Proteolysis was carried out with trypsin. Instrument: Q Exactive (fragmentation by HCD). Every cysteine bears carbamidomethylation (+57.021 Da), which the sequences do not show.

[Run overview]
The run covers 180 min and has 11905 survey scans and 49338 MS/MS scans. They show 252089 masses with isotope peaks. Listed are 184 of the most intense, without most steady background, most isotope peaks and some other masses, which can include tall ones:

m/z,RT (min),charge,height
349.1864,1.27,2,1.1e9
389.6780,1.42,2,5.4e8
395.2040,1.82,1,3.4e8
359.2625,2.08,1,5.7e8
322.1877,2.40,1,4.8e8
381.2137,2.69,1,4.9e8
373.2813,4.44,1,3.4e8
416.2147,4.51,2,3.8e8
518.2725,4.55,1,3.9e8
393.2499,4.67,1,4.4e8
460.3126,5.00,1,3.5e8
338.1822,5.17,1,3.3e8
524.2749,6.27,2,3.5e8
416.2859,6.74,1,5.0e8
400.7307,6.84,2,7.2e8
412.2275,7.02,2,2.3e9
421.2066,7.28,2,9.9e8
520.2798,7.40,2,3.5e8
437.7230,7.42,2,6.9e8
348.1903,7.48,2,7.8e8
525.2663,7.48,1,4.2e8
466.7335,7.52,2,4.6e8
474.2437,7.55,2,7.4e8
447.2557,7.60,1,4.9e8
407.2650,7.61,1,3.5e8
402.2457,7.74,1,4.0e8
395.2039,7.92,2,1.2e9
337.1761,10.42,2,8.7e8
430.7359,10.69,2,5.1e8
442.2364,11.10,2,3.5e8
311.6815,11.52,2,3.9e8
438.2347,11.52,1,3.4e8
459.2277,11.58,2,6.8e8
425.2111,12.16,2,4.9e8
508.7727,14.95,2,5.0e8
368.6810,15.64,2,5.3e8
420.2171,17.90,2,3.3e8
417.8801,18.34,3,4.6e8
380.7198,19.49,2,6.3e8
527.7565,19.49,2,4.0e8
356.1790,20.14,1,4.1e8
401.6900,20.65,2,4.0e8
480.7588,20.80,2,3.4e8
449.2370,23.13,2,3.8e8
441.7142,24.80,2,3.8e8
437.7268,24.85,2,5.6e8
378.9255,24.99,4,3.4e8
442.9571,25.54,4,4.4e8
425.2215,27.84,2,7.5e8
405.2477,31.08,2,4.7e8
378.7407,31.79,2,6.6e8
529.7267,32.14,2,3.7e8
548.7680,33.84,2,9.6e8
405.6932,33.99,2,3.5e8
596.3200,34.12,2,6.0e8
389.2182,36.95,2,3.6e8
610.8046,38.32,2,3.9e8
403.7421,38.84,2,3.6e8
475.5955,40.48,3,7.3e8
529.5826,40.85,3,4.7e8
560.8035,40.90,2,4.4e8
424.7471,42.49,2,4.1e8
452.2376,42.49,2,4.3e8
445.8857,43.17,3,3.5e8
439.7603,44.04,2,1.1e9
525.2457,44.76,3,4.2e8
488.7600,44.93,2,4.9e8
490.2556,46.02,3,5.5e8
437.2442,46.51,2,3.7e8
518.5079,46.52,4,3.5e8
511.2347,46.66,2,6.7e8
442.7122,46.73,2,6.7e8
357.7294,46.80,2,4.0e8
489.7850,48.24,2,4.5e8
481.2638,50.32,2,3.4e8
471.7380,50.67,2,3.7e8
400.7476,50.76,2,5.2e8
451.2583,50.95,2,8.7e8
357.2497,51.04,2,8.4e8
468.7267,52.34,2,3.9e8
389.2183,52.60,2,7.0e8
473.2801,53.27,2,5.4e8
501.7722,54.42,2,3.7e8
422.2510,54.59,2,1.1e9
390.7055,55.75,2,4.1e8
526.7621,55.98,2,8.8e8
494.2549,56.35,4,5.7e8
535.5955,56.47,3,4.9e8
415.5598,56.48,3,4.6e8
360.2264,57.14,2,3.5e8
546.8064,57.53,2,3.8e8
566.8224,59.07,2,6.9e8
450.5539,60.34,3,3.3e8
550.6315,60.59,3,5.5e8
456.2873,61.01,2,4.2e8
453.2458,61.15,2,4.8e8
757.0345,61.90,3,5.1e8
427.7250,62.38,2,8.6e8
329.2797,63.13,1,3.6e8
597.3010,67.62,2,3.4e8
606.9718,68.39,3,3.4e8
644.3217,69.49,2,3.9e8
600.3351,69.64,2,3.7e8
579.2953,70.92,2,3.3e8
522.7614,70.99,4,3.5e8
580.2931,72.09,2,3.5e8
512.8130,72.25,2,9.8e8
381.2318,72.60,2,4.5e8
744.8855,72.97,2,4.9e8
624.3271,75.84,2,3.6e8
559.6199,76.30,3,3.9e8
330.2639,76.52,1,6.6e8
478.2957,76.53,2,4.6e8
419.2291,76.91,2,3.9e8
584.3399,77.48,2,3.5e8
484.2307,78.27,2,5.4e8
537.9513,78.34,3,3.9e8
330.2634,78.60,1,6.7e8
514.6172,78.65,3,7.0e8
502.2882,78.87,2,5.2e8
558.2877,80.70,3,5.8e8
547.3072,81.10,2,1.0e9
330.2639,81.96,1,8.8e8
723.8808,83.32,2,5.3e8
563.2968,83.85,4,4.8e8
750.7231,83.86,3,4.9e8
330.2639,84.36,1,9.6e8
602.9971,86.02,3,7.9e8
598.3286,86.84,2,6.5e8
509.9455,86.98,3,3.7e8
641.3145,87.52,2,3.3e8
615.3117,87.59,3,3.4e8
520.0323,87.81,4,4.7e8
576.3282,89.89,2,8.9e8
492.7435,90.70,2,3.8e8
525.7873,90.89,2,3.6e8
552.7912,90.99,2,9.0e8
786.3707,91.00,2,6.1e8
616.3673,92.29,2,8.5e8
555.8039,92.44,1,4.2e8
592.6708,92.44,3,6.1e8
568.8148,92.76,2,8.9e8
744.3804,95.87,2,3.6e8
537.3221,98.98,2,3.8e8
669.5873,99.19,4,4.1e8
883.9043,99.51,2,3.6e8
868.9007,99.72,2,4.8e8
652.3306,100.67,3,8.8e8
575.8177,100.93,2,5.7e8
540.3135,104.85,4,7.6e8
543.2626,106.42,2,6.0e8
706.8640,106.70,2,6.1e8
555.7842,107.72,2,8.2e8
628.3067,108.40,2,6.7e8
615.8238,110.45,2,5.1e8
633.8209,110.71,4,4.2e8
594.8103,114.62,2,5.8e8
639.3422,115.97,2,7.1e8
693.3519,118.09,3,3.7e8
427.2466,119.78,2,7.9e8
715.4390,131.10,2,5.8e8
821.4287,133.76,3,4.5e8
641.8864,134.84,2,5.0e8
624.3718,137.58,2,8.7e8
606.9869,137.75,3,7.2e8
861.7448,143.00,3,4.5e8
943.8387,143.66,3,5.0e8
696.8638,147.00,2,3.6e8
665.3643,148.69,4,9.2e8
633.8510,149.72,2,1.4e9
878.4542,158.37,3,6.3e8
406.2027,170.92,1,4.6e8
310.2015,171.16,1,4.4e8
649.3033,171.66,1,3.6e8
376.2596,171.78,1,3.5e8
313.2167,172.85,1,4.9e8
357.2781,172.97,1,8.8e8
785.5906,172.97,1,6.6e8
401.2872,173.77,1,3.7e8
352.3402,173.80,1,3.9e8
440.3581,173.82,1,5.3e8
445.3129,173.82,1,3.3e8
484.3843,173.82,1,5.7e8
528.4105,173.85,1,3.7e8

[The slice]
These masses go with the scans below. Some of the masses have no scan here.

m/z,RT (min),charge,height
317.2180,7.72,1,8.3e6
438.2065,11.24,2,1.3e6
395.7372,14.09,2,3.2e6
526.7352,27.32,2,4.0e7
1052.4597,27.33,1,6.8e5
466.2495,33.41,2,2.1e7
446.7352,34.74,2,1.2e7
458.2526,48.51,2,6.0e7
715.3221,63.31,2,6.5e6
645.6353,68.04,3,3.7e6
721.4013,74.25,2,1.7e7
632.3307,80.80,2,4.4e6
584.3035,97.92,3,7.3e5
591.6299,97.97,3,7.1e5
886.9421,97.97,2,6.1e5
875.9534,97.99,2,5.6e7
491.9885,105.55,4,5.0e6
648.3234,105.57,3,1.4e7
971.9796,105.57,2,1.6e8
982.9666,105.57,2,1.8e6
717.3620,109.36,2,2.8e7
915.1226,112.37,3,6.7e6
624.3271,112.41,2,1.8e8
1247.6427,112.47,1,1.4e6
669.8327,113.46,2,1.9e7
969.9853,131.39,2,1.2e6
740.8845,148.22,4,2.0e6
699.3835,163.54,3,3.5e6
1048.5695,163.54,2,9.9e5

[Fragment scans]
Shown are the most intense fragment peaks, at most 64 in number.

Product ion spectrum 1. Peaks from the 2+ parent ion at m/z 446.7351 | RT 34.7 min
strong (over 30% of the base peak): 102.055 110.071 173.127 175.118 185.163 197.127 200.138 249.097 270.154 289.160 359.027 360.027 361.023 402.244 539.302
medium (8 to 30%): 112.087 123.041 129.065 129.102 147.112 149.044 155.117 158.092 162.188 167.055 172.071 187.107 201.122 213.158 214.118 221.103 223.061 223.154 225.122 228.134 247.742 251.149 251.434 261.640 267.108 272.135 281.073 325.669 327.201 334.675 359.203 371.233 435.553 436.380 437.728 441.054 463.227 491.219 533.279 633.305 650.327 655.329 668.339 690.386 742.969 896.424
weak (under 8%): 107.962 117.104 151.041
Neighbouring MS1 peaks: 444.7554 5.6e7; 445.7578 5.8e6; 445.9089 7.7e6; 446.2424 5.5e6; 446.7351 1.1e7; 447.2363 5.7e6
Sequences that fit:
1. (pyro)-QIEHLNR (confidence 98%)
Interpreted peaks: imm(H) at 110.071 | y3 at 402.244 | a2 at 197.127 | y4²⁺ at 270.154 | y2 at 289.160 | y1 at 175.118 | y4 at 539.302 | imm(E) at 102.055 | internal LN-CO at 200.138 | internal EH-H2O at 249.097 | b4 at 491.219 | a4 at 463.227 | y5 at 668.339 | y5-H2O²⁺ at 325.669 | imm(R-NH3) at 112.087 | y5²⁺ at 334.675 | internal EH at 267.108 | internal LN at 228.134 | y2-NH3 at 272.135 | y5-H2O at 650.327 | parent-H2O²⁺ at 437.728 | b2 at 225.122 | y4-NH3²⁺ at 261.640 | y1-NH3 at 158.092 | internal HL-CO at 223.154 | internal HL at 251.149

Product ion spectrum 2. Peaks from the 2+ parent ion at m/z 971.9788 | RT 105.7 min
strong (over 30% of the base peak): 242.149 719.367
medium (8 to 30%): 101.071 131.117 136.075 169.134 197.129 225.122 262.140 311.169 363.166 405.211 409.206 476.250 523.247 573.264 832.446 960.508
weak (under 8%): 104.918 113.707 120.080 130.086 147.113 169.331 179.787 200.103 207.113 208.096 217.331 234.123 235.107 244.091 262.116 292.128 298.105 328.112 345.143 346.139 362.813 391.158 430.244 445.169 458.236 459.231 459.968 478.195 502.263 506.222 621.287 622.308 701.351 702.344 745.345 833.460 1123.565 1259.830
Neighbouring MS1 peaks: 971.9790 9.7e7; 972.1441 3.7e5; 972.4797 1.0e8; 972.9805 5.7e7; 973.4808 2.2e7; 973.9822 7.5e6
Sequences that fit:
1. LQYAQDTYGAIPVNFDK (confidence 99%)
Interpreted peaks: y6 at 719.367 | b2 at 242.149 | y4 at 523.247 | internal PVNFD at 573.264 | b3 at 405.211 | b2-NH3 at 225.122 | imm(Y) at 136.075 | internal QYA at 363.166 | y2 at 262.140 | internal PVN at 311.169 | y9 at 960.508 | y7 at 832.446 | y3 at 409.206 | internal PV at 197.129 | internal PV-CO at 169.134 | imm(Q) at 101.071 | b4 at 476.250 | internal YA at 235.107 | y1 at 147.113 | internal AQ at 200.103 | internal QY at 292.128 | internal YA-CO at 207.113 | y4-NH3 at 506.222 | y6-NH3 at 702.344 | internal NF at 262.116 | b4-H2O at 458.236 | y10 at 1123.565 | imm(F) at 120.080 | internal QD at 244.091 | y1-NH3 at 130.086 | y6-H2O at 701.351 | b4-NH3 at 459.231 | y5 at 622.308 | internal NF-CO at 234.123

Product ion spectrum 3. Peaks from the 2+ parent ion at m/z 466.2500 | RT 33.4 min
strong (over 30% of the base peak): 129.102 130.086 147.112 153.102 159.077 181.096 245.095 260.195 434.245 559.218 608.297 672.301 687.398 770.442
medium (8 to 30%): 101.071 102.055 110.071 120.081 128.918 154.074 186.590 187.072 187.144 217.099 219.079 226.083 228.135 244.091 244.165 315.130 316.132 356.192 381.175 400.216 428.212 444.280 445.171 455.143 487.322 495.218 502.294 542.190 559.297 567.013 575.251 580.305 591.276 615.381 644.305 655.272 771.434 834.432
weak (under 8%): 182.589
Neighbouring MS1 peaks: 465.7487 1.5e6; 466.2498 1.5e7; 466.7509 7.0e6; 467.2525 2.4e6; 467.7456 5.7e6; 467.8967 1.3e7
Sequences that fit:
1. PM(ox)AENLIK (confidence 98%)
Interpreted peaks: y1-NH3 at 130.086 | y1 at 147.112 | y1-H2O at 129.102 | b2 at 245.095 | b5 at 559.218 | b6 at 672.301 | b2-CH4SO at 181.096 | y7-CH4SO at 770.442 | y2 at 260.195 | y6 at 687.398 | b6-CH4SO at 608.297 | parent-CH4SO²⁺ at 434.245 | b4 at 445.171 | y7 at 834.432 | a6 at 644.305 | b3 at 316.132 | internal AEN at 315.130 | internal AENL at 428.212 | internal EN at 244.091 | b5-NH3 at 542.190 | b5-CH4SO at 495.218 | internal M(ox)A at 219.079 | b4-CH4SO at 381.175 | b6-NH3 at 655.272 | y4²⁺ at 244.165 | a2 at 217.099 | y4 at 487.322 | internal NL at 228.135 | internal EN-H2O at 226.083 | imm(E) at 102.055

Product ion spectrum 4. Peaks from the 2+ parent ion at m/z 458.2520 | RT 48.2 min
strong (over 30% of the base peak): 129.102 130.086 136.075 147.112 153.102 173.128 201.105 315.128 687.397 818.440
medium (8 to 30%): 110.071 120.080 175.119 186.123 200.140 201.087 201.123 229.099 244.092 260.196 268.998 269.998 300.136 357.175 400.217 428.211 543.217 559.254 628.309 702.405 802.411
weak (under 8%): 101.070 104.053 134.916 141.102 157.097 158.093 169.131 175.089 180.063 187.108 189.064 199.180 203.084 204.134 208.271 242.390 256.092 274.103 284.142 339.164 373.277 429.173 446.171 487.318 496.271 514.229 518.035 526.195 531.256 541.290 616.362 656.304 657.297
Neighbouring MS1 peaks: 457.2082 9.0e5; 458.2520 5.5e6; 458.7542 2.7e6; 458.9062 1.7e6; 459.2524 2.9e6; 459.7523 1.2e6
Relative to scan 3, this peptide measures about 16.00 Da lighter. Shared peaks include that scan's y1, y2, y4 and y6. Shifted by that mass: scan 3's b2 to 229.099, b3 to 300.136, b4 to 429.173, b5 to 543.217, b6 to 656.304.
Sequences that fit:
1. PMAENLIK (confidence 99%)
Interpreted peaks: a2 at 201.105 | y1 at 147.112 | y6 at 687.397 | y1-H2O at 129.102 | y1-NH3 at 130.086 | y7 at 818.440 | internal AEN at 315.128 | internal AENL at 428.211 | b2 at 229.099 | b5 at 543.217 | a6 at 628.309 | y2 at 260.196 | b3 at 300.136 | internal ENL at 357.175 | b4 at 429.173 | y4 at 487.318 | b5-NH3 at 526.195 | b6 at 656.304 | y5 at 616.362 | internal ENL-H2O at 339.164 | imm(M) at 104.053 | y3 at 373.277 | internal MAEN at 446.171

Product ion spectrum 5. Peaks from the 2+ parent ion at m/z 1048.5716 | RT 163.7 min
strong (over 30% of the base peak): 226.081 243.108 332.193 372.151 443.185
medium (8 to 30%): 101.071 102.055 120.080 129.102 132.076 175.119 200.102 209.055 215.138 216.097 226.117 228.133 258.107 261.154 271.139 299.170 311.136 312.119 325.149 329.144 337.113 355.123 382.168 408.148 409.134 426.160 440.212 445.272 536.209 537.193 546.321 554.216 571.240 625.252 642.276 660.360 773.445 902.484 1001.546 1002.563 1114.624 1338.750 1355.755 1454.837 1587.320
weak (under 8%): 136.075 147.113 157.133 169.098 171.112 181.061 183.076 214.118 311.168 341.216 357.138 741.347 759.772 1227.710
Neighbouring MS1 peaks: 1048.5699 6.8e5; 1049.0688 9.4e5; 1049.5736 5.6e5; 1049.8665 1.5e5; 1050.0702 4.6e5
Sequences that fit:
1. NQEAQAVQLLVELNTLANK (confidence 99%)
Interpreted peaks: b2 at 243.108 | b3 at 372.151 | y3 at 332.193 | b2-NH3 at 226.081 | b4 at 443.185 | y8 at 902.484 | b3-NH3 at 355.123 | y2 at 261.154 | b6 at 642.276 | y9 at 1001.546 | y6 at 660.360 | y1-H2O at 129.102 | b4-NH3 at 426.160 | y13 at 1454.837 | internal AQ at 200.102 | internal VQ at 228.133 | y4 at 445.272 | imm(Q) at 101.071 | y7 at 773.445 | b6-NH3 at 625.252 | y12 at 1355.755 | y12-NH3 at 1338.750 | y5 at 546.321 | internal NT at 216.097 | internal QE at 258.107 | internal QEA at 329.144 | y10 at 1114.624 | b5-NH3 at 554.216 | b5 at 571.240 | internal QAV at 299.170 | internal AQA at 271.139 | internal TL at 215.138 | imm(E) at 102.055 | b7 at 741.347 | y1 at 147.113 | internal AV at 171.112 | internal VQL at 341.216 | y11 at 1227.710

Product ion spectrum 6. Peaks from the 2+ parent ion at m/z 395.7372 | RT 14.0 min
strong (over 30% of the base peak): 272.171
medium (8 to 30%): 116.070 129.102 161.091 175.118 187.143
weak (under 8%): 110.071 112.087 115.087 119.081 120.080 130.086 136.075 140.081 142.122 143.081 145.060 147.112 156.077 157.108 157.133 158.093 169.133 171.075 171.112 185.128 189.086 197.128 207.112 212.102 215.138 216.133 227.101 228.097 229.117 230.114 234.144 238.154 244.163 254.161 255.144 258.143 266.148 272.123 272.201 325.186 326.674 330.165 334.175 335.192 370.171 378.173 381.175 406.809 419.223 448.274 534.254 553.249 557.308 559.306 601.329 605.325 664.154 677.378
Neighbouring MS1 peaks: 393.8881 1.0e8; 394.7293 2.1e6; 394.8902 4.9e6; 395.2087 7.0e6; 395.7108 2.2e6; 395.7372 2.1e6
Sequences that fit:
1. ITQLTSK (confidence 90%)
Interpreted peaks: a2 at 187.143 | y1-H2O at 129.102 | y1 at 147.112 | y1-NH3 at 130.086 | y6 at 677.378 | y3 at 335.192 | y5-NH3 at 559.306 | b2 at 215.138 | y2 at 234.144 | y4 at 448.274 | b2-H2O at 197.128 | y2-H2O at 216.133 | b3-H2O at 325.186

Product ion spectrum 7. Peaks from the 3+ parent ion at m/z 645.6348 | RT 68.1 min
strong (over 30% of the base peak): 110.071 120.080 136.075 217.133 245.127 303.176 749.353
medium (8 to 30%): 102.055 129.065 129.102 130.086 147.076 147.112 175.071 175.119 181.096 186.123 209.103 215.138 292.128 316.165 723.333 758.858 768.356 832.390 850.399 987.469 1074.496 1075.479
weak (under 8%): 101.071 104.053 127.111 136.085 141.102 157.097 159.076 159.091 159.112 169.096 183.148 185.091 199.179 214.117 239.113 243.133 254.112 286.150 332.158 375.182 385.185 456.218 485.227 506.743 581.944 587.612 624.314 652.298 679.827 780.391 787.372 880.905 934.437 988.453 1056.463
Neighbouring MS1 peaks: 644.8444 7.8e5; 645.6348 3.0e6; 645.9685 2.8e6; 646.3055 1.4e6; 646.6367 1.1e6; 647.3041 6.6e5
Sequences that fit:
1. SSPFASANVSHTPSFDQR (confidence 99%)
Interpreted peaks: y2 at 303.176 | internal PF-CO at 217.133 | y6 at 749.353 | imm(H) at 110.071 | internal PF at 245.127 | imm(F) at 120.080 | y7 at 850.399 | a2 at 147.076 | y14²⁺ at 758.858 | y15²⁺ at 832.390 | y9 at 1074.496 | internal PFA at 316.165 | b2 at 175.071 | y8 at 987.469 | y1 at 175.119 | y13²⁺ at 723.333 | internal NV-CO at 186.123 | y5 at 652.298 | y16³⁺ at 587.612 | y2-NH3 at 286.150 | internal AS at 159.076 | y12²⁺ at 679.827 | internal SPF at 332.158 | internal SP-CO at 157.097 | b3-H2O at 254.112 | y6²⁺ at 375.182 | y8-H2O²⁺ at 485.227 | imm(Q) at 101.071 | b17²⁺ at 880.905 | internal HT at 239.113 | internal SP at 185.091 | internal NV at 214.117

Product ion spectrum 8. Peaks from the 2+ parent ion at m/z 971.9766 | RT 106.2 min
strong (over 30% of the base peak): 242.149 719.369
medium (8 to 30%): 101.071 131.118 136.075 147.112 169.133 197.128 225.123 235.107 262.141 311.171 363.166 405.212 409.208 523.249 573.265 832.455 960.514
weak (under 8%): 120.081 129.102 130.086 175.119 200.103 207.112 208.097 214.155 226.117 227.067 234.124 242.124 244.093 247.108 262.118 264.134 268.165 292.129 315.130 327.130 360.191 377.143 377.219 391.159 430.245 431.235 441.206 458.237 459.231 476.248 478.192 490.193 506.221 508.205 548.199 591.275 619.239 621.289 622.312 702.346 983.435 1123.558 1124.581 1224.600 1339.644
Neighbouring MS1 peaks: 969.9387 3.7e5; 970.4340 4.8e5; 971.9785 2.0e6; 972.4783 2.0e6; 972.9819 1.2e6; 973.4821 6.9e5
The same precursor as scan 2. The peaks in common include scan 2's y2, y3, y4, y5, y6, y7, y9 and y10.
Sequences that fit:
1. LQYAQDTYGAIPVNFDK (confidence 99%)
Interpreted peaks: y6 at 719.369 | b2 at 242.149 | y4 at 523.249 | imm(Y) at 136.075 | b3 at 405.212 | b2-NH3 at 225.123 | internal PVN at 311.171 | internal PVNFD at 573.265 | y9 at 960.514 | internal QYA at 363.166 | y7 at 832.455 | internal PV at 197.128 | internal PV-CO at 169.133 | imm(Q) at 101.071 | y3 at 409.208 | y2 at 262.141 | y1 at 147.112 | internal YA at 235.107 | internal QD at 244.093 | internal YA-CO at 207.112 | y1-H2O at 129.102 | internal AQ at 200.103 | b4-H2O at 458.237 | internal QY at 292.129 | y10 at 1123.558 | imm(F) at 120.081 | y1-NH3 at 130.086 | y6-NH3 at 702.346 | internal QDTY at 508.205 | y5 at 622.312 | internal YAQD at 478.192 | a2 at 214.155 | y12 at 1339.644 | b4 at 476.248 | internal NFD at 377.143 | internal AQD at 315.130 | b8 at 983.435 | internal NF at 262.118 | internal NF-CO at 234.124 | a3 at 377.219 | y4-NH3 at 506.221 | b11 at 1224.600 | internal QY-CO at 264.134

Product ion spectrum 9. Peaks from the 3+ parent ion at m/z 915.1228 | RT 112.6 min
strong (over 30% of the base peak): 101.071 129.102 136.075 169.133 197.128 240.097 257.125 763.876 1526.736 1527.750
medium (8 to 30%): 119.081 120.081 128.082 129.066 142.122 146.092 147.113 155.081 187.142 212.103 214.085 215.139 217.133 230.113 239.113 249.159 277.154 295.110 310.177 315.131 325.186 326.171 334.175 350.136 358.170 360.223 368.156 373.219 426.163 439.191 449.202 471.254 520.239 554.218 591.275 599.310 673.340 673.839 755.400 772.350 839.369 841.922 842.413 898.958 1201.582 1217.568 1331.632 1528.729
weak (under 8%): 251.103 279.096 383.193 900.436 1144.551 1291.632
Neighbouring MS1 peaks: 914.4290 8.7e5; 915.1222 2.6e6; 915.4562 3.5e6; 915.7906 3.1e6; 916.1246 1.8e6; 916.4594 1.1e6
Sequences that fit:
1. LTQQQADYIGVPVEGPFKPDSYKY (confidence 90%)
Interpreted peaks: b2-H2O at 197.128 | imm(Q) at 101.071 | y13²⁺ at 763.876 | imm(Y) at 136.075 | y13 13C at 1527.750 | y13 at 1526.736 | y2 at 310.177 | b3-H2O at 325.186 | y6 at 772.350 | imm(F) at 120.081 | a2 at 187.142 | y10 at 1201.582 | b3-NH3 at 326.171 | b2 at 215.139 | b4 at 471.254 | internal ADY at 350.136 | internal PDSYK at 591.275 | b5 at 599.310 | internal DYIG at 449.202 | internal TQQ at 358.170 | internal QAD at 315.131 | internal PFK at 373.219 | y15²⁺ at 841.922 | internal YIG at 334.175 | y7 at 900.436 | y9 at 1144.551 | internal PVEG at 383.193

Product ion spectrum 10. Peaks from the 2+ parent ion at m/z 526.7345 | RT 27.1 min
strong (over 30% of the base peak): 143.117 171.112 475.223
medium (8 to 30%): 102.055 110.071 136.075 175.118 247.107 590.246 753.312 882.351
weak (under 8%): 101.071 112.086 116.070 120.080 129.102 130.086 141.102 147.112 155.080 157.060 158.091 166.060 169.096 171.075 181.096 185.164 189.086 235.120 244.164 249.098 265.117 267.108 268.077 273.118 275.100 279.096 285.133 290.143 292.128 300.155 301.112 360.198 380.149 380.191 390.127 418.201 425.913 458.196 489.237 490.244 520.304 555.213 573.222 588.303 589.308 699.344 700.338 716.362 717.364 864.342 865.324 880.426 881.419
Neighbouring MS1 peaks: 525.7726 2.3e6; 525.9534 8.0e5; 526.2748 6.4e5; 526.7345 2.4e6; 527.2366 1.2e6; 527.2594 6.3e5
Sequences that fit:
1. GIEYDGQDR (confidence 99%)
Interpreted peaks: a2 at 143.117 | y4 at 475.223 | b2 at 171.112 | imm(Y) at 136.075 | y1 at 175.118 | y6 at 753.312 | y7 at 882.351 | y5 at 590.246 | imm(E) at 102.055 | y7-H2O at 864.342 | y2 at 290.143 | b3 at 300.155 | y1-NH3 at 158.091 | y2-NH3 at 273.118 | y4-NH3 at 458.196 | y5-NH3 at 573.222 | y3 at 418.201 | imm(Q) at 101.071 | internal YD at 279.096 | imm(R-NH3) at 112.086 | internal DGQ at 301.112 | y7-NH3 at 865.324
Probably co-isolated: VAYQVENAR, charge 2, m/z 525.27; its peaks: y3 at 360.198 | y4 at 489.237 | y5 at 588.303 | y6 at 716.362

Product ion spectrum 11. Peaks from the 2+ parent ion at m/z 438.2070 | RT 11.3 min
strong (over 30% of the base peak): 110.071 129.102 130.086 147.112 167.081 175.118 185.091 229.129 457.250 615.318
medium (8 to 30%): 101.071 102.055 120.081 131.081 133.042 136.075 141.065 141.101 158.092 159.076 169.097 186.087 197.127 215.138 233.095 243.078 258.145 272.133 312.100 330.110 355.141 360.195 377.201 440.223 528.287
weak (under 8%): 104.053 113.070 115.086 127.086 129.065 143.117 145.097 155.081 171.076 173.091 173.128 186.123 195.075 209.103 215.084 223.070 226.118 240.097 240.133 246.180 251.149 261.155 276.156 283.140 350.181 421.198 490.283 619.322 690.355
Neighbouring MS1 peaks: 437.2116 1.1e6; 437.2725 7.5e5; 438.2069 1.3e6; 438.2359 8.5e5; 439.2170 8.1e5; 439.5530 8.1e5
Sequences that fit:
1. EMSAPANR (confidence 99%)
Interpreted peaks: y4 at 457.250 | y6 at 615.318 | y4²⁺ at 229.129 | y1 at 175.118 | a2 at 233.095 | y1-NH3 at 158.092 | b3-H2O at 330.110 | a1 at 102.055 | y3 at 360.195 | y4-NH3 at 440.223 | y5 at 528.287 | b2-H2O at 243.078 | y2-NH3 at 272.133 | imm(M) at 104.053 | internal APA at 240.133 | internal PAN at 283.140

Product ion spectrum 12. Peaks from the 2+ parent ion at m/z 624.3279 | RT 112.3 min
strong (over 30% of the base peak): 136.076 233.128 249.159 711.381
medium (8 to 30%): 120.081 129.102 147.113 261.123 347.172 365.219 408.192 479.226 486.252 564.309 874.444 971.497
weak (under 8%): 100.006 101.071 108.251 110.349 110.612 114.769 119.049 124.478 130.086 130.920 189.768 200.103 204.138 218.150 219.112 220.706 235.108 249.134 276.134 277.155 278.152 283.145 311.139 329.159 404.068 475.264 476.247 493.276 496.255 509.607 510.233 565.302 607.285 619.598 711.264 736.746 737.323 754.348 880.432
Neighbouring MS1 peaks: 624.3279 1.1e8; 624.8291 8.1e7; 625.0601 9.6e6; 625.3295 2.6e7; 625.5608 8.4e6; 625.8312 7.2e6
Sequences that fit:
1. YIPYFAQFAK (confidence 99%)
Interpreted peaks: imm(Y) at 136.076 | a2 at 249.159 | internal PY-CO at 233.128 | y6 at 711.381 | internal PY at 261.123 | y8²⁺ at 486.252 | y8 at 971.497 | y7 at 874.444 | imm(F) at 120.081 | y5 at 564.309 | internal FAQ at 347.172 | y1 at 147.113 | internal PYF at 408.192 | y3 at 365.219 | internal PYFA at 479.226 | y1-H2O at 129.102 | y2 at 218.150 | y4 at 493.276 | y1-NH3 at 130.086 | b2 at 277.155 | internal PYFAQ at 607.285 | y4-NH3 at 476.247 | internal FA at 219.112 | y4-H2O at 475.264 | internal AQ at 200.103 | internal YF at 311.139 | internal QF at 276.134 | internal YF-CO at 283.145 | internal YFAQ at 510.233 | imm(Q) at 101.071

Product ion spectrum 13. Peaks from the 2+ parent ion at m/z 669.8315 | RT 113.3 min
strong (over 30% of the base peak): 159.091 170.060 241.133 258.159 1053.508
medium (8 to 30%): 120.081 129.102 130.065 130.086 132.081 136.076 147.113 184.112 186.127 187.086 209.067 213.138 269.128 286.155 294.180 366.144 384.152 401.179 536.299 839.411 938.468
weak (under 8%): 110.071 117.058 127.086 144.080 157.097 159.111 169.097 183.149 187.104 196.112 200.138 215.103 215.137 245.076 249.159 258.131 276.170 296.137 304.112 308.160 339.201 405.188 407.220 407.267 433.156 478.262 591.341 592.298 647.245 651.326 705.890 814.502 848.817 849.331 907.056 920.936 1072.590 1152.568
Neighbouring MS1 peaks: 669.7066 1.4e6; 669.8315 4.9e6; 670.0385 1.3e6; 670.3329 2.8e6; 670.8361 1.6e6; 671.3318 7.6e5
Sequences that fit:
1. WVDVSTDELFK (confidence 99%)
Interpreted peaks: a2 at 258.159 | imm(W) at 159.091 | y9 at 1053.508 | y7 at 839.411 | b2 at 286.155 | y1 at 147.113 | y1-H2O at 129.102 | imm(F) at 120.081 | b3 at 401.179 | y8 at 938.468 | y4 at 536.299 | y2 at 294.180 | y1-NH3 at 130.086 | y3 at 407.267 | internal DE at 245.076 | y10 at 1152.568 | internal VD at 215.103 | internal STD at 304.112 | internal STDE at 433.156 | y5 at 651.326 | y2-H2O at 276.170

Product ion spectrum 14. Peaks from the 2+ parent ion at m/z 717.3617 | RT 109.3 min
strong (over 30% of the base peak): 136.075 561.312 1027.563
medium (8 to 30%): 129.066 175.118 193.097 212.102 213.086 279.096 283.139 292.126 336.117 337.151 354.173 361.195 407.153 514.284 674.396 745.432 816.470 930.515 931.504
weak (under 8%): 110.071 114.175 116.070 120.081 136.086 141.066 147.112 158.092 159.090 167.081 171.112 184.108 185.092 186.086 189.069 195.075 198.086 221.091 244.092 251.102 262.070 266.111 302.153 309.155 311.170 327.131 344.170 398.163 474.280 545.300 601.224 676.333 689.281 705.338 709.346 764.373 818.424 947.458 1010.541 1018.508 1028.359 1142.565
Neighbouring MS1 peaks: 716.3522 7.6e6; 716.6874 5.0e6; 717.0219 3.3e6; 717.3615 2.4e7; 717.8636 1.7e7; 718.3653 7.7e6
Sequences that fit:
1. AGYDPNAAISLWR (confidence 99%)
Interpreted peaks: imm(Y) at 136.075 | y9 at 1027.563 | y4 at 561.312 | y6 at 745.432 | y5 at 674.396 | internal YD at 279.096 | y7 at 816.470 | internal PN at 212.102 | y8 at 930.515 | internal PNA at 283.139 | y1 at 175.118 | y9²⁺ at 514.284 | b4 at 407.153 | internal GYD at 336.117 | internal PNAA at 354.173 | b3 at 292.126 | y2 at 361.195 | b2 at 129.066 | internal GY-CO at 193.097 | internal DP at 213.086 | internal GY at 221.091 | y3 at 474.280 | y2-NH3 at 344.170 | internal YD-CO at 251.102 | internal DP-CO at 185.092 | internal PN-CO at 184.108 | y1-NH3 at 158.092 | y9-NH3 at 1010.541 | internal DPNA at 398.163 | imm(W) at 159.090 | internal NA at 186.086 | b7 at 689.281 | b6-NH3 at 601.224 | internal DPN at 327.131

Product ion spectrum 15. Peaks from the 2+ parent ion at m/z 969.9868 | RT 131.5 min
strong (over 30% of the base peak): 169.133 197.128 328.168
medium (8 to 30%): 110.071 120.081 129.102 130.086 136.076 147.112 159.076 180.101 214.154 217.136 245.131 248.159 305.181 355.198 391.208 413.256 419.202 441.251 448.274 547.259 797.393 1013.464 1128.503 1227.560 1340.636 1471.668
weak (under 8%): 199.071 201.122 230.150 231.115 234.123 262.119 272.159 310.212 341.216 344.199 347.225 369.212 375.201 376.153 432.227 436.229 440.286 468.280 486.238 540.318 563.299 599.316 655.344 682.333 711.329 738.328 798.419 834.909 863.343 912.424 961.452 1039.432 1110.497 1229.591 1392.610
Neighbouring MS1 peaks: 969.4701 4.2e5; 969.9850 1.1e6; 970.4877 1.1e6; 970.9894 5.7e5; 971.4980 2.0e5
Sequences that fit:
1. TGIPVMLVDTDSFDTVTK (confidence 99%)
Interpreted peaks: internal PVM at 328.168 | internal IPVM at 441.251 | y10 at 1128.503 | imm(F) at 120.081 | y1-H2O at 129.102 | y11 at 1227.560 | y1 at 147.112 | y2 at 248.159 | y12 at 1340.636 | y9 at 1013.464 | y13 at 1471.668 | y1-NH3 at 130.086 | y4 at 448.274 | y7 at 797.393 | b2 at 159.076 | internal PVMLV at 540.318 | y3 at 347.225 | b3 at 272.159 | y8 at 912.424 | internal VML at 344.199 | parent-NH3²⁺ at 961.452 | b12 at 1229.591 | a5 at 440.286 | y2-H2O at 230.150 | a4 at 341.216 | b6 at 599.316 | b5 at 468.280 | internal PVMLVD at 655.344 | y5 at 563.299 | y10-H2O at 1110.497 | internal IPV at 310.212 | b4 at 369.212

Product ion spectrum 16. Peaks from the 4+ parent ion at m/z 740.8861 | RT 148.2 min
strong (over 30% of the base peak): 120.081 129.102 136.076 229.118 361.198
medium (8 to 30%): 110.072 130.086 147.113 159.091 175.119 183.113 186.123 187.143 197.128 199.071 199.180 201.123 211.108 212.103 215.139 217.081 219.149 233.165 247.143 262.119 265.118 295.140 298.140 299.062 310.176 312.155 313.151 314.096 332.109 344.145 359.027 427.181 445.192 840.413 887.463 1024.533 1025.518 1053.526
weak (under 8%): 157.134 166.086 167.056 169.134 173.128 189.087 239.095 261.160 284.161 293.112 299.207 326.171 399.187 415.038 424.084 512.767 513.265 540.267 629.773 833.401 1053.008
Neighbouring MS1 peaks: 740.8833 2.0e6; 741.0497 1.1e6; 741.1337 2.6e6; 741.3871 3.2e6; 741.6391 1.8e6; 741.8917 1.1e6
Sequences that fit:
1. LEDTIIGKPN(deam)VLTYDYVHNALIDWR picked at isotope +1 (confidence 35%)
2. LEDTIIGKPNVLTYDYVHNALIDWR picked at isotope +2 (confidence 25%)
3. another sequence or form (confidence 40%)
The 1 Da shift has two readings: isotope or deamidation.
Interpreted peaks, taking the likeliest candidate: y2 at 361.198 | imm(Y) at 136.076 | imm(H) at 110.072 | imm(W) at 159.091 | y1 at 175.119 | a2 at 215.139 | y8 at 1024.533 | y7 at 887.463 | internal PN(deam)V at 312.155 | y8²⁺ 13C at 513.265 | y8²⁺ at 512.767 | y13²⁺ at 833.401 | internal IGK at 299.207

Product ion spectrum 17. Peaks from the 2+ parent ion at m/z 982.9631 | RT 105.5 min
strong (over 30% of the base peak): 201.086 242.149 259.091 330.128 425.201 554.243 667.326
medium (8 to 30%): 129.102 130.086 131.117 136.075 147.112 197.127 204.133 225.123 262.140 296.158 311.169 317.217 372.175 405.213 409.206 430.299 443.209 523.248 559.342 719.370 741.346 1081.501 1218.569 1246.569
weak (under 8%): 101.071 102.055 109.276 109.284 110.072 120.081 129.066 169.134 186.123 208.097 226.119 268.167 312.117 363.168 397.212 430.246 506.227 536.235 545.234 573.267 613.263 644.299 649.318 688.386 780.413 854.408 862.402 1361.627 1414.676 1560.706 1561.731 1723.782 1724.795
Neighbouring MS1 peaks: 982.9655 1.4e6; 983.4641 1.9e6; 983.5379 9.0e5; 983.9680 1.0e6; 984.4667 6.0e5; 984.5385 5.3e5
Relative to scan 2, the neutral mass is about 21.97 Da heavier. Shared peaks include that scan's b2, b3, y1, y2, y3, y4 and y6.
Sequences that fit:
1. LQYAQDTYGAIPVNFDK, carrying a sodium ion in place of a proton (+21.982 Da) at an undetermined site (confidence 90%)
Interpreted peaks: b2 at 242.149 | y6 at 719.370 | y1 at 147.112 | y1-H2O at 129.102 | imm(Y) at 136.075 | y2 at 262.140 | b11 at 1246.569 | y4 at 523.248 | b2-NH3 at 225.123 | a11 at 1218.569 | y1-NH3 at 130.086 | internal PVN at 311.169 | b3 at 405.213 | y3 at 409.206 | imm(F) at 120.081 | y15²⁺ at 862.402 | y12 at 1361.627 | y15 13C at 1724.795 | imm(Q) at 101.071 | y4-NH3 at 506.227 | internal PVNFD at 573.267 | y14 at 1560.706 | y15 at 1723.782

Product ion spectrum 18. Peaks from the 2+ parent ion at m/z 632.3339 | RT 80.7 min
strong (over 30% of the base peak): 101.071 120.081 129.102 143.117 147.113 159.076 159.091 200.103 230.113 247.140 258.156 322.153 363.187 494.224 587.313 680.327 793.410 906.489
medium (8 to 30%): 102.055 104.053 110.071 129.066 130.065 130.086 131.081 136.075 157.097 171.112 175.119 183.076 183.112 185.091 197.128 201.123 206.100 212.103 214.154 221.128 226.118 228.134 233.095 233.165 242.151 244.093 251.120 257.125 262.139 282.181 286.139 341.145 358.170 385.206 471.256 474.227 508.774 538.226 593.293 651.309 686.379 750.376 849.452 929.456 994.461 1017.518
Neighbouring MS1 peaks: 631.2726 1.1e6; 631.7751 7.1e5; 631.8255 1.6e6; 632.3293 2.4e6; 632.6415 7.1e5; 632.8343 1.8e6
Sequences that fit:
1. TGAQLISVMTDK (confidence 99%)
Interpreted peaks: b2 at 159.076 | y6 at 680.327 | y7 at 793.410 | imm(Q) at 101.071 | y1-H2O at 129.102 | b3 at 230.113 | y3 at 363.187 | y4 at 494.224 | y8 at 906.489 | y1 at 147.113 | b4 at 358.170 | y1-NH3 at 130.086 | a2 at 131.081 | internal GAQ at 257.125 | y2 at 262.139 | b5 at 471.256 | imm(M) at 104.053 | y5 at 593.293 | y9-H2O²⁺ at 508.774 | b3-H2O at 212.103 | b4-NH3 at 341.145 | y9-NH3 at 1017.518

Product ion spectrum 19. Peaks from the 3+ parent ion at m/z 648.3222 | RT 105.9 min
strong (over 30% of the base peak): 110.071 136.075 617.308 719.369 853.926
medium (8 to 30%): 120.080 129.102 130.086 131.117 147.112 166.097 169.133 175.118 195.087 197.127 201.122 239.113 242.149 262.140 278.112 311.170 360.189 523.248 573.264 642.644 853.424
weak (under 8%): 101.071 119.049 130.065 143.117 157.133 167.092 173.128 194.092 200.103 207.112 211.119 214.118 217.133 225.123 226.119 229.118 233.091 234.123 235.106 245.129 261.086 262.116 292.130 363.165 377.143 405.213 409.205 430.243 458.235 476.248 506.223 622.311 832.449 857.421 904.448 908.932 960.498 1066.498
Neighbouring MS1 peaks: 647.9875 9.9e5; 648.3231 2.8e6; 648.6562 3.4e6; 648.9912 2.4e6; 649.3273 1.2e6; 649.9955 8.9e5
The same neutral mass as scan 2, at another charge and at about the same time. Recurring here: scan 2's y1, y2, y3, y4, y5, y6, y7 and y9.
Sequences that fit:
1. LQYAQDTYGAIPVNFDK (confidence 99%)
Interpreted peaks: imm(Y) at 136.075 | y6 at 719.369 | imm(F) at 120.080 | b2 at 242.149 | y6²⁺ at 360.189 | internal PVN at 311.170 | internal PV-CO at 169.133 | y4 at 523.248 | y1-H2O at 129.102 | internal PV at 197.127 | y1 at 147.112 | internal PVNFD at 573.264 | y1-NH3 at 130.086 | y2 at 262.140 | parent-NH3³⁺ at 642.644 | y3 at 409.205 | imm(Q) at 101.071 | y9 at 960.498 | b2-NH3 at 225.123 | y5 at 622.311 | internal QY at 292.130 | b4 at 476.248 | internal QYA at 363.165 | internal NF at 262.116 | b4-H2O at 458.235 | b3 at 405.213 | internal NFD at 377.143 | internal AQ at 200.103 | y4-NH3 at 506.223 | internal YA at 235.106 | internal YA-CO at 207.112 | internal NF-CO at 234.123 | internal VN at 214.118 | y7 at 832.449

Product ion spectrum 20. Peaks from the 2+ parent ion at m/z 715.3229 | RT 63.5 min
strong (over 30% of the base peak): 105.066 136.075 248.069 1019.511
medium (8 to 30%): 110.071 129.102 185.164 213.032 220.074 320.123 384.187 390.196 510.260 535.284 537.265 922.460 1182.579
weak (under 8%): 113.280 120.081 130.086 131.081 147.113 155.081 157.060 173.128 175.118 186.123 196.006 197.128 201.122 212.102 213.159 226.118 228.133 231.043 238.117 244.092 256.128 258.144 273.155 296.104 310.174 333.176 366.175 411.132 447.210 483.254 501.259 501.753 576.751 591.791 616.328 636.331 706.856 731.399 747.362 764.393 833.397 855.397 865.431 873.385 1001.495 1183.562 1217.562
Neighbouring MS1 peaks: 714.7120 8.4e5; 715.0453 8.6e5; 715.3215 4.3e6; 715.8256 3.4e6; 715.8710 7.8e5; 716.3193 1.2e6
Sequences that fit:
1. SCYPGTQVFGGEK (confidence 99%)
Interpreted peaks: imm(Y) at 136.075 | b2 at 248.069 | y10 at 1019.511 | y10²⁺ at 510.260 | y5 at 537.265 | a2 at 220.074 | y9 at 922.460 | y4 at 390.196 | y1-H2O at 129.102 | internal PGTQ at 384.187 | y11 at 1182.579 | internal PG at 155.081 | y10-H2O²⁺ at 501.259 | y6 at 636.331 | y1 at 147.113 | y11²⁺ at 591.791 | y7 at 764.393 | y8 at 865.431 | internal PGTQV at 483.254 | b3 at 411.132 | y1-NH3 at 130.086 | internal PGT-H2O at 238.117 | y10-H2O at 1001.495 | imm(F) at 120.081 | internal PGT at 256.128 | y7-NH3 at 747.362 | y2-H2O at 258.144 | internal QV at 228.133 | y3 at 333.176 | internal GGE at 244.092

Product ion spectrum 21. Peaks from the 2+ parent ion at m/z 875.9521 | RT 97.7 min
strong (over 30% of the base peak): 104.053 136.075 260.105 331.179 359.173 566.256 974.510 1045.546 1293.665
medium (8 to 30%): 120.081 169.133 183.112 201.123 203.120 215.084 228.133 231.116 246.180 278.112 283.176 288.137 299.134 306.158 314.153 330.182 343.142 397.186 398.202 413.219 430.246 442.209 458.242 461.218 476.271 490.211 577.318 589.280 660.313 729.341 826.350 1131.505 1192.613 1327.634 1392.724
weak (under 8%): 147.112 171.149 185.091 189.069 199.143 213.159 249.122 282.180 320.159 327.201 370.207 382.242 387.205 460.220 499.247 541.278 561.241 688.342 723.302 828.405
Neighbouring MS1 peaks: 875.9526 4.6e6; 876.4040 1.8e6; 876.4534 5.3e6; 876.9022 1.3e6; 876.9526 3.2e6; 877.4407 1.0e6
Sequences that fit:
1. AGMVVTFAPSNVTTEVK (confidence 99%)
Interpreted peaks: b3 at 260.105 | y9 at 974.510 | b4 at 359.173 | imm(M) at 104.053 | a4 at 331.179 | y10 at 1045.546 | y12 at 1293.665 | imm(F) at 120.081 | y11 at 1192.613 | y5 at 577.318 | internal GMV at 288.137 | internal PSNV at 398.202 | internal PSN at 299.134 | internal MV-CO at 203.120 | y4 at 476.271 | b5 at 458.242 | internal VT-H2O at 183.112 | internal VT at 201.123 | y2 at 246.180 | a5 at 430.246 | y13 at 1392.724 | internal MV at 231.116 | internal MVV at 330.182 | y1 at 147.112 | internal GM at 189.069 | internal VV-CO at 171.149 | b6-H2O at 541.278 | internal TF at 249.122 | internal VV at 199.143 | internal PSNVT at 499.247 | internal PS at 185.091 | b7-H2O at 688.342 | internal TFA at 320.159 | internal GMVV at 387.205
Probably co-isolated: GGYFPVPPVDSSQDMR, charge 2, m/z 876.40; its peaks: b3 at 278.112 | y2 at 306.158 | y6 at 723.302 | y10 at 1131.505 | y12 at 1327.634

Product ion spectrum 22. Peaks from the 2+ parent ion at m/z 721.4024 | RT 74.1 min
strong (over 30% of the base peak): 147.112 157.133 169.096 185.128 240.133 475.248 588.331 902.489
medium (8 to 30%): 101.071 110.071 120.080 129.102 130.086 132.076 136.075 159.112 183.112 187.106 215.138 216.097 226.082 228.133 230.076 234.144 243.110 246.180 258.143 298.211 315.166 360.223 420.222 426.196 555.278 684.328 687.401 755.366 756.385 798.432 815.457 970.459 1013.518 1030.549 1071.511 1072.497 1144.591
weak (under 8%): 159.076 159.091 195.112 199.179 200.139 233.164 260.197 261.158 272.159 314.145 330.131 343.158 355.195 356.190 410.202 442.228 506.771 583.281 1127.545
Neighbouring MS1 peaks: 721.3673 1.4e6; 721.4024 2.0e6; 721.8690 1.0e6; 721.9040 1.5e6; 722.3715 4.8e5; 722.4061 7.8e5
Sequences that fit:
1. ALINQSQVIDNVK (confidence 99%)
Interpreted peaks: b2 at 185.128 | a2 at 157.133 | y8 at 902.489 | y4 at 475.248 | y5 at 588.331 | y1 at 147.112 | y1-H2O at 129.102 | y6 at 687.401 | internal IN at 228.133 | internal NQ at 243.110 | y10 at 1144.591 | y1-NH3 at 130.086 | y3 at 360.223 | internal QS at 216.097 | y9 at 1030.549 | b3 at 298.211 | y9-NH3 at 1013.518 | y7-NH3 at 798.432 | y7 at 815.457 | imm(Q) at 101.071 | y2 at 246.180 | internal DN at 230.076 | internal SQV at 315.166 | internal IDN at 343.158 | internal INQ at 356.190 | internal VIDN at 442.228 | y9-H2O²⁺ at 506.771 | internal IN-CO at 200.139

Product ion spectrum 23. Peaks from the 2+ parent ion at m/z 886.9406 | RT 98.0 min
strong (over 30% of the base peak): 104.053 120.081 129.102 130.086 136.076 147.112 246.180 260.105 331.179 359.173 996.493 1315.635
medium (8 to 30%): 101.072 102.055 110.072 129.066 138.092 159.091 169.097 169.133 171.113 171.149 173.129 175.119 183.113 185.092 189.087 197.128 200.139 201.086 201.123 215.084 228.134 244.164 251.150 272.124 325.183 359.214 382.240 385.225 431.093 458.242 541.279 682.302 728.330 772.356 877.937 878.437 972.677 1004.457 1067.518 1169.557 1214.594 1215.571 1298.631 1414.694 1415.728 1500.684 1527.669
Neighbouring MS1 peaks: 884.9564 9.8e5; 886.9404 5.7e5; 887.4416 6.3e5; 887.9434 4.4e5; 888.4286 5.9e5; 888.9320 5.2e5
Relative to scan 21, this peptide measures about 21.98 Da heavier. Recurring here: scan 21's b3, b4, b5, y1 and y2. Moved by the same mass: that scan's y9 to 996.493, y10 to 1067.518, y11 to 1214.594, y12 to 1315.635.
Sequences that fit:
1. AGMVVTFAPSNVTTEVK and a sodium ion in place of a proton (+21.982 Da), position not fixed by the fragments (confidence 90%)
Interpreted peaks: b3 at 260.105 | imm(M) at 104.053 | y1-H2O at 129.102 | b4 at 359.173 | y1-NH3 at 130.086 | y1 at 147.112 | y12 at 1315.635 | a4 at 331.179 | y9 at 996.493 | y2 at 246.180 | imm(F) at 120.081 | y10 at 1067.518 | internal VT at 201.123 | y11 at 1214.594 | internal VT-H2O at 183.113 | y12-NH3 at 1298.631 | internal VT-CO at 173.129 | parent-NH3²⁺ at 878.437 | a2 at 101.072 | b2 at 129.066 | parent-H2O²⁺ at 877.937 | internal PS at 185.092 | b6-H2O at 541.279 | b5 at 458.242 | internal AP at 169.097

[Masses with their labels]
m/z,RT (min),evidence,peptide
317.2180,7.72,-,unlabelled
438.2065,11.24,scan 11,EMSAPANR
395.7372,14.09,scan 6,ITQLTSK
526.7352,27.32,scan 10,GIEYDGQDR
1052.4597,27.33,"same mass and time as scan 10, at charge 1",GIEYDGQDR
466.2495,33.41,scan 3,PM(ox)AENLIK
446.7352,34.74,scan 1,(pyro)-QIEHLNR
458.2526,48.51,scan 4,PMAENLIK
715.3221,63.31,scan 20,SCYPGTQVFGGEK
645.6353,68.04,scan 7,SSPFASANVSHTPSFDQR
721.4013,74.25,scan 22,ALINQSQVIDNVK
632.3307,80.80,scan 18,TGAQLISVMTDK
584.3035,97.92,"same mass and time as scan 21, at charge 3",AGMVVTFAPSNVTTEVK
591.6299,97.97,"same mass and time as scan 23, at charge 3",AGMVVTFAPSNVTTEVK with a sodium ion in place of a proton (+21.982 Da) (unlocalised)
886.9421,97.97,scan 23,"AGMVVTFAPSNVTTEVK, carrying a sodium ion in place of a proton (+21.982 Da) at an undetermined site"
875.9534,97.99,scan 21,AGMVVTFAPSNVTTEVK
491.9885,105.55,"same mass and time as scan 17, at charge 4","LQYAQDTYGAIPVNFDK and a sodium ion in place of a proton (+21.982 Da), position not fixed by the fragments"
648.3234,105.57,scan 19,LQYAQDTYGAIPVNFDK
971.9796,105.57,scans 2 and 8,LQYAQDTYGAIPVNFDK
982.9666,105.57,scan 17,"LQYAQDTYGAIPVNFDK plus a sodium ion in place of a proton (+21.982 Da), site not determined"
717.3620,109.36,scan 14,AGYDPNAAISLWR
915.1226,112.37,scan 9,LTQQQADYIGVPVEGPFKPDSYKY
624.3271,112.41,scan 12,YIPYFAQFAK
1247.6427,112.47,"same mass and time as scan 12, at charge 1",YIPYFAQFAK
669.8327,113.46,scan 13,WVDVSTDELFK
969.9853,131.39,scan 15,TGIPVMLVDTDSFDTVTK
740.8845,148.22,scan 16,LEDTIIGKPN(deam)VLTYDYVHNALIDWR picked at isotope +1 (only a guess)
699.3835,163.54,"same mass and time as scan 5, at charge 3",NQEAQAVQLLVELNTLANK
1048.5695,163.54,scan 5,NQEAQAVQLLVELNTLANK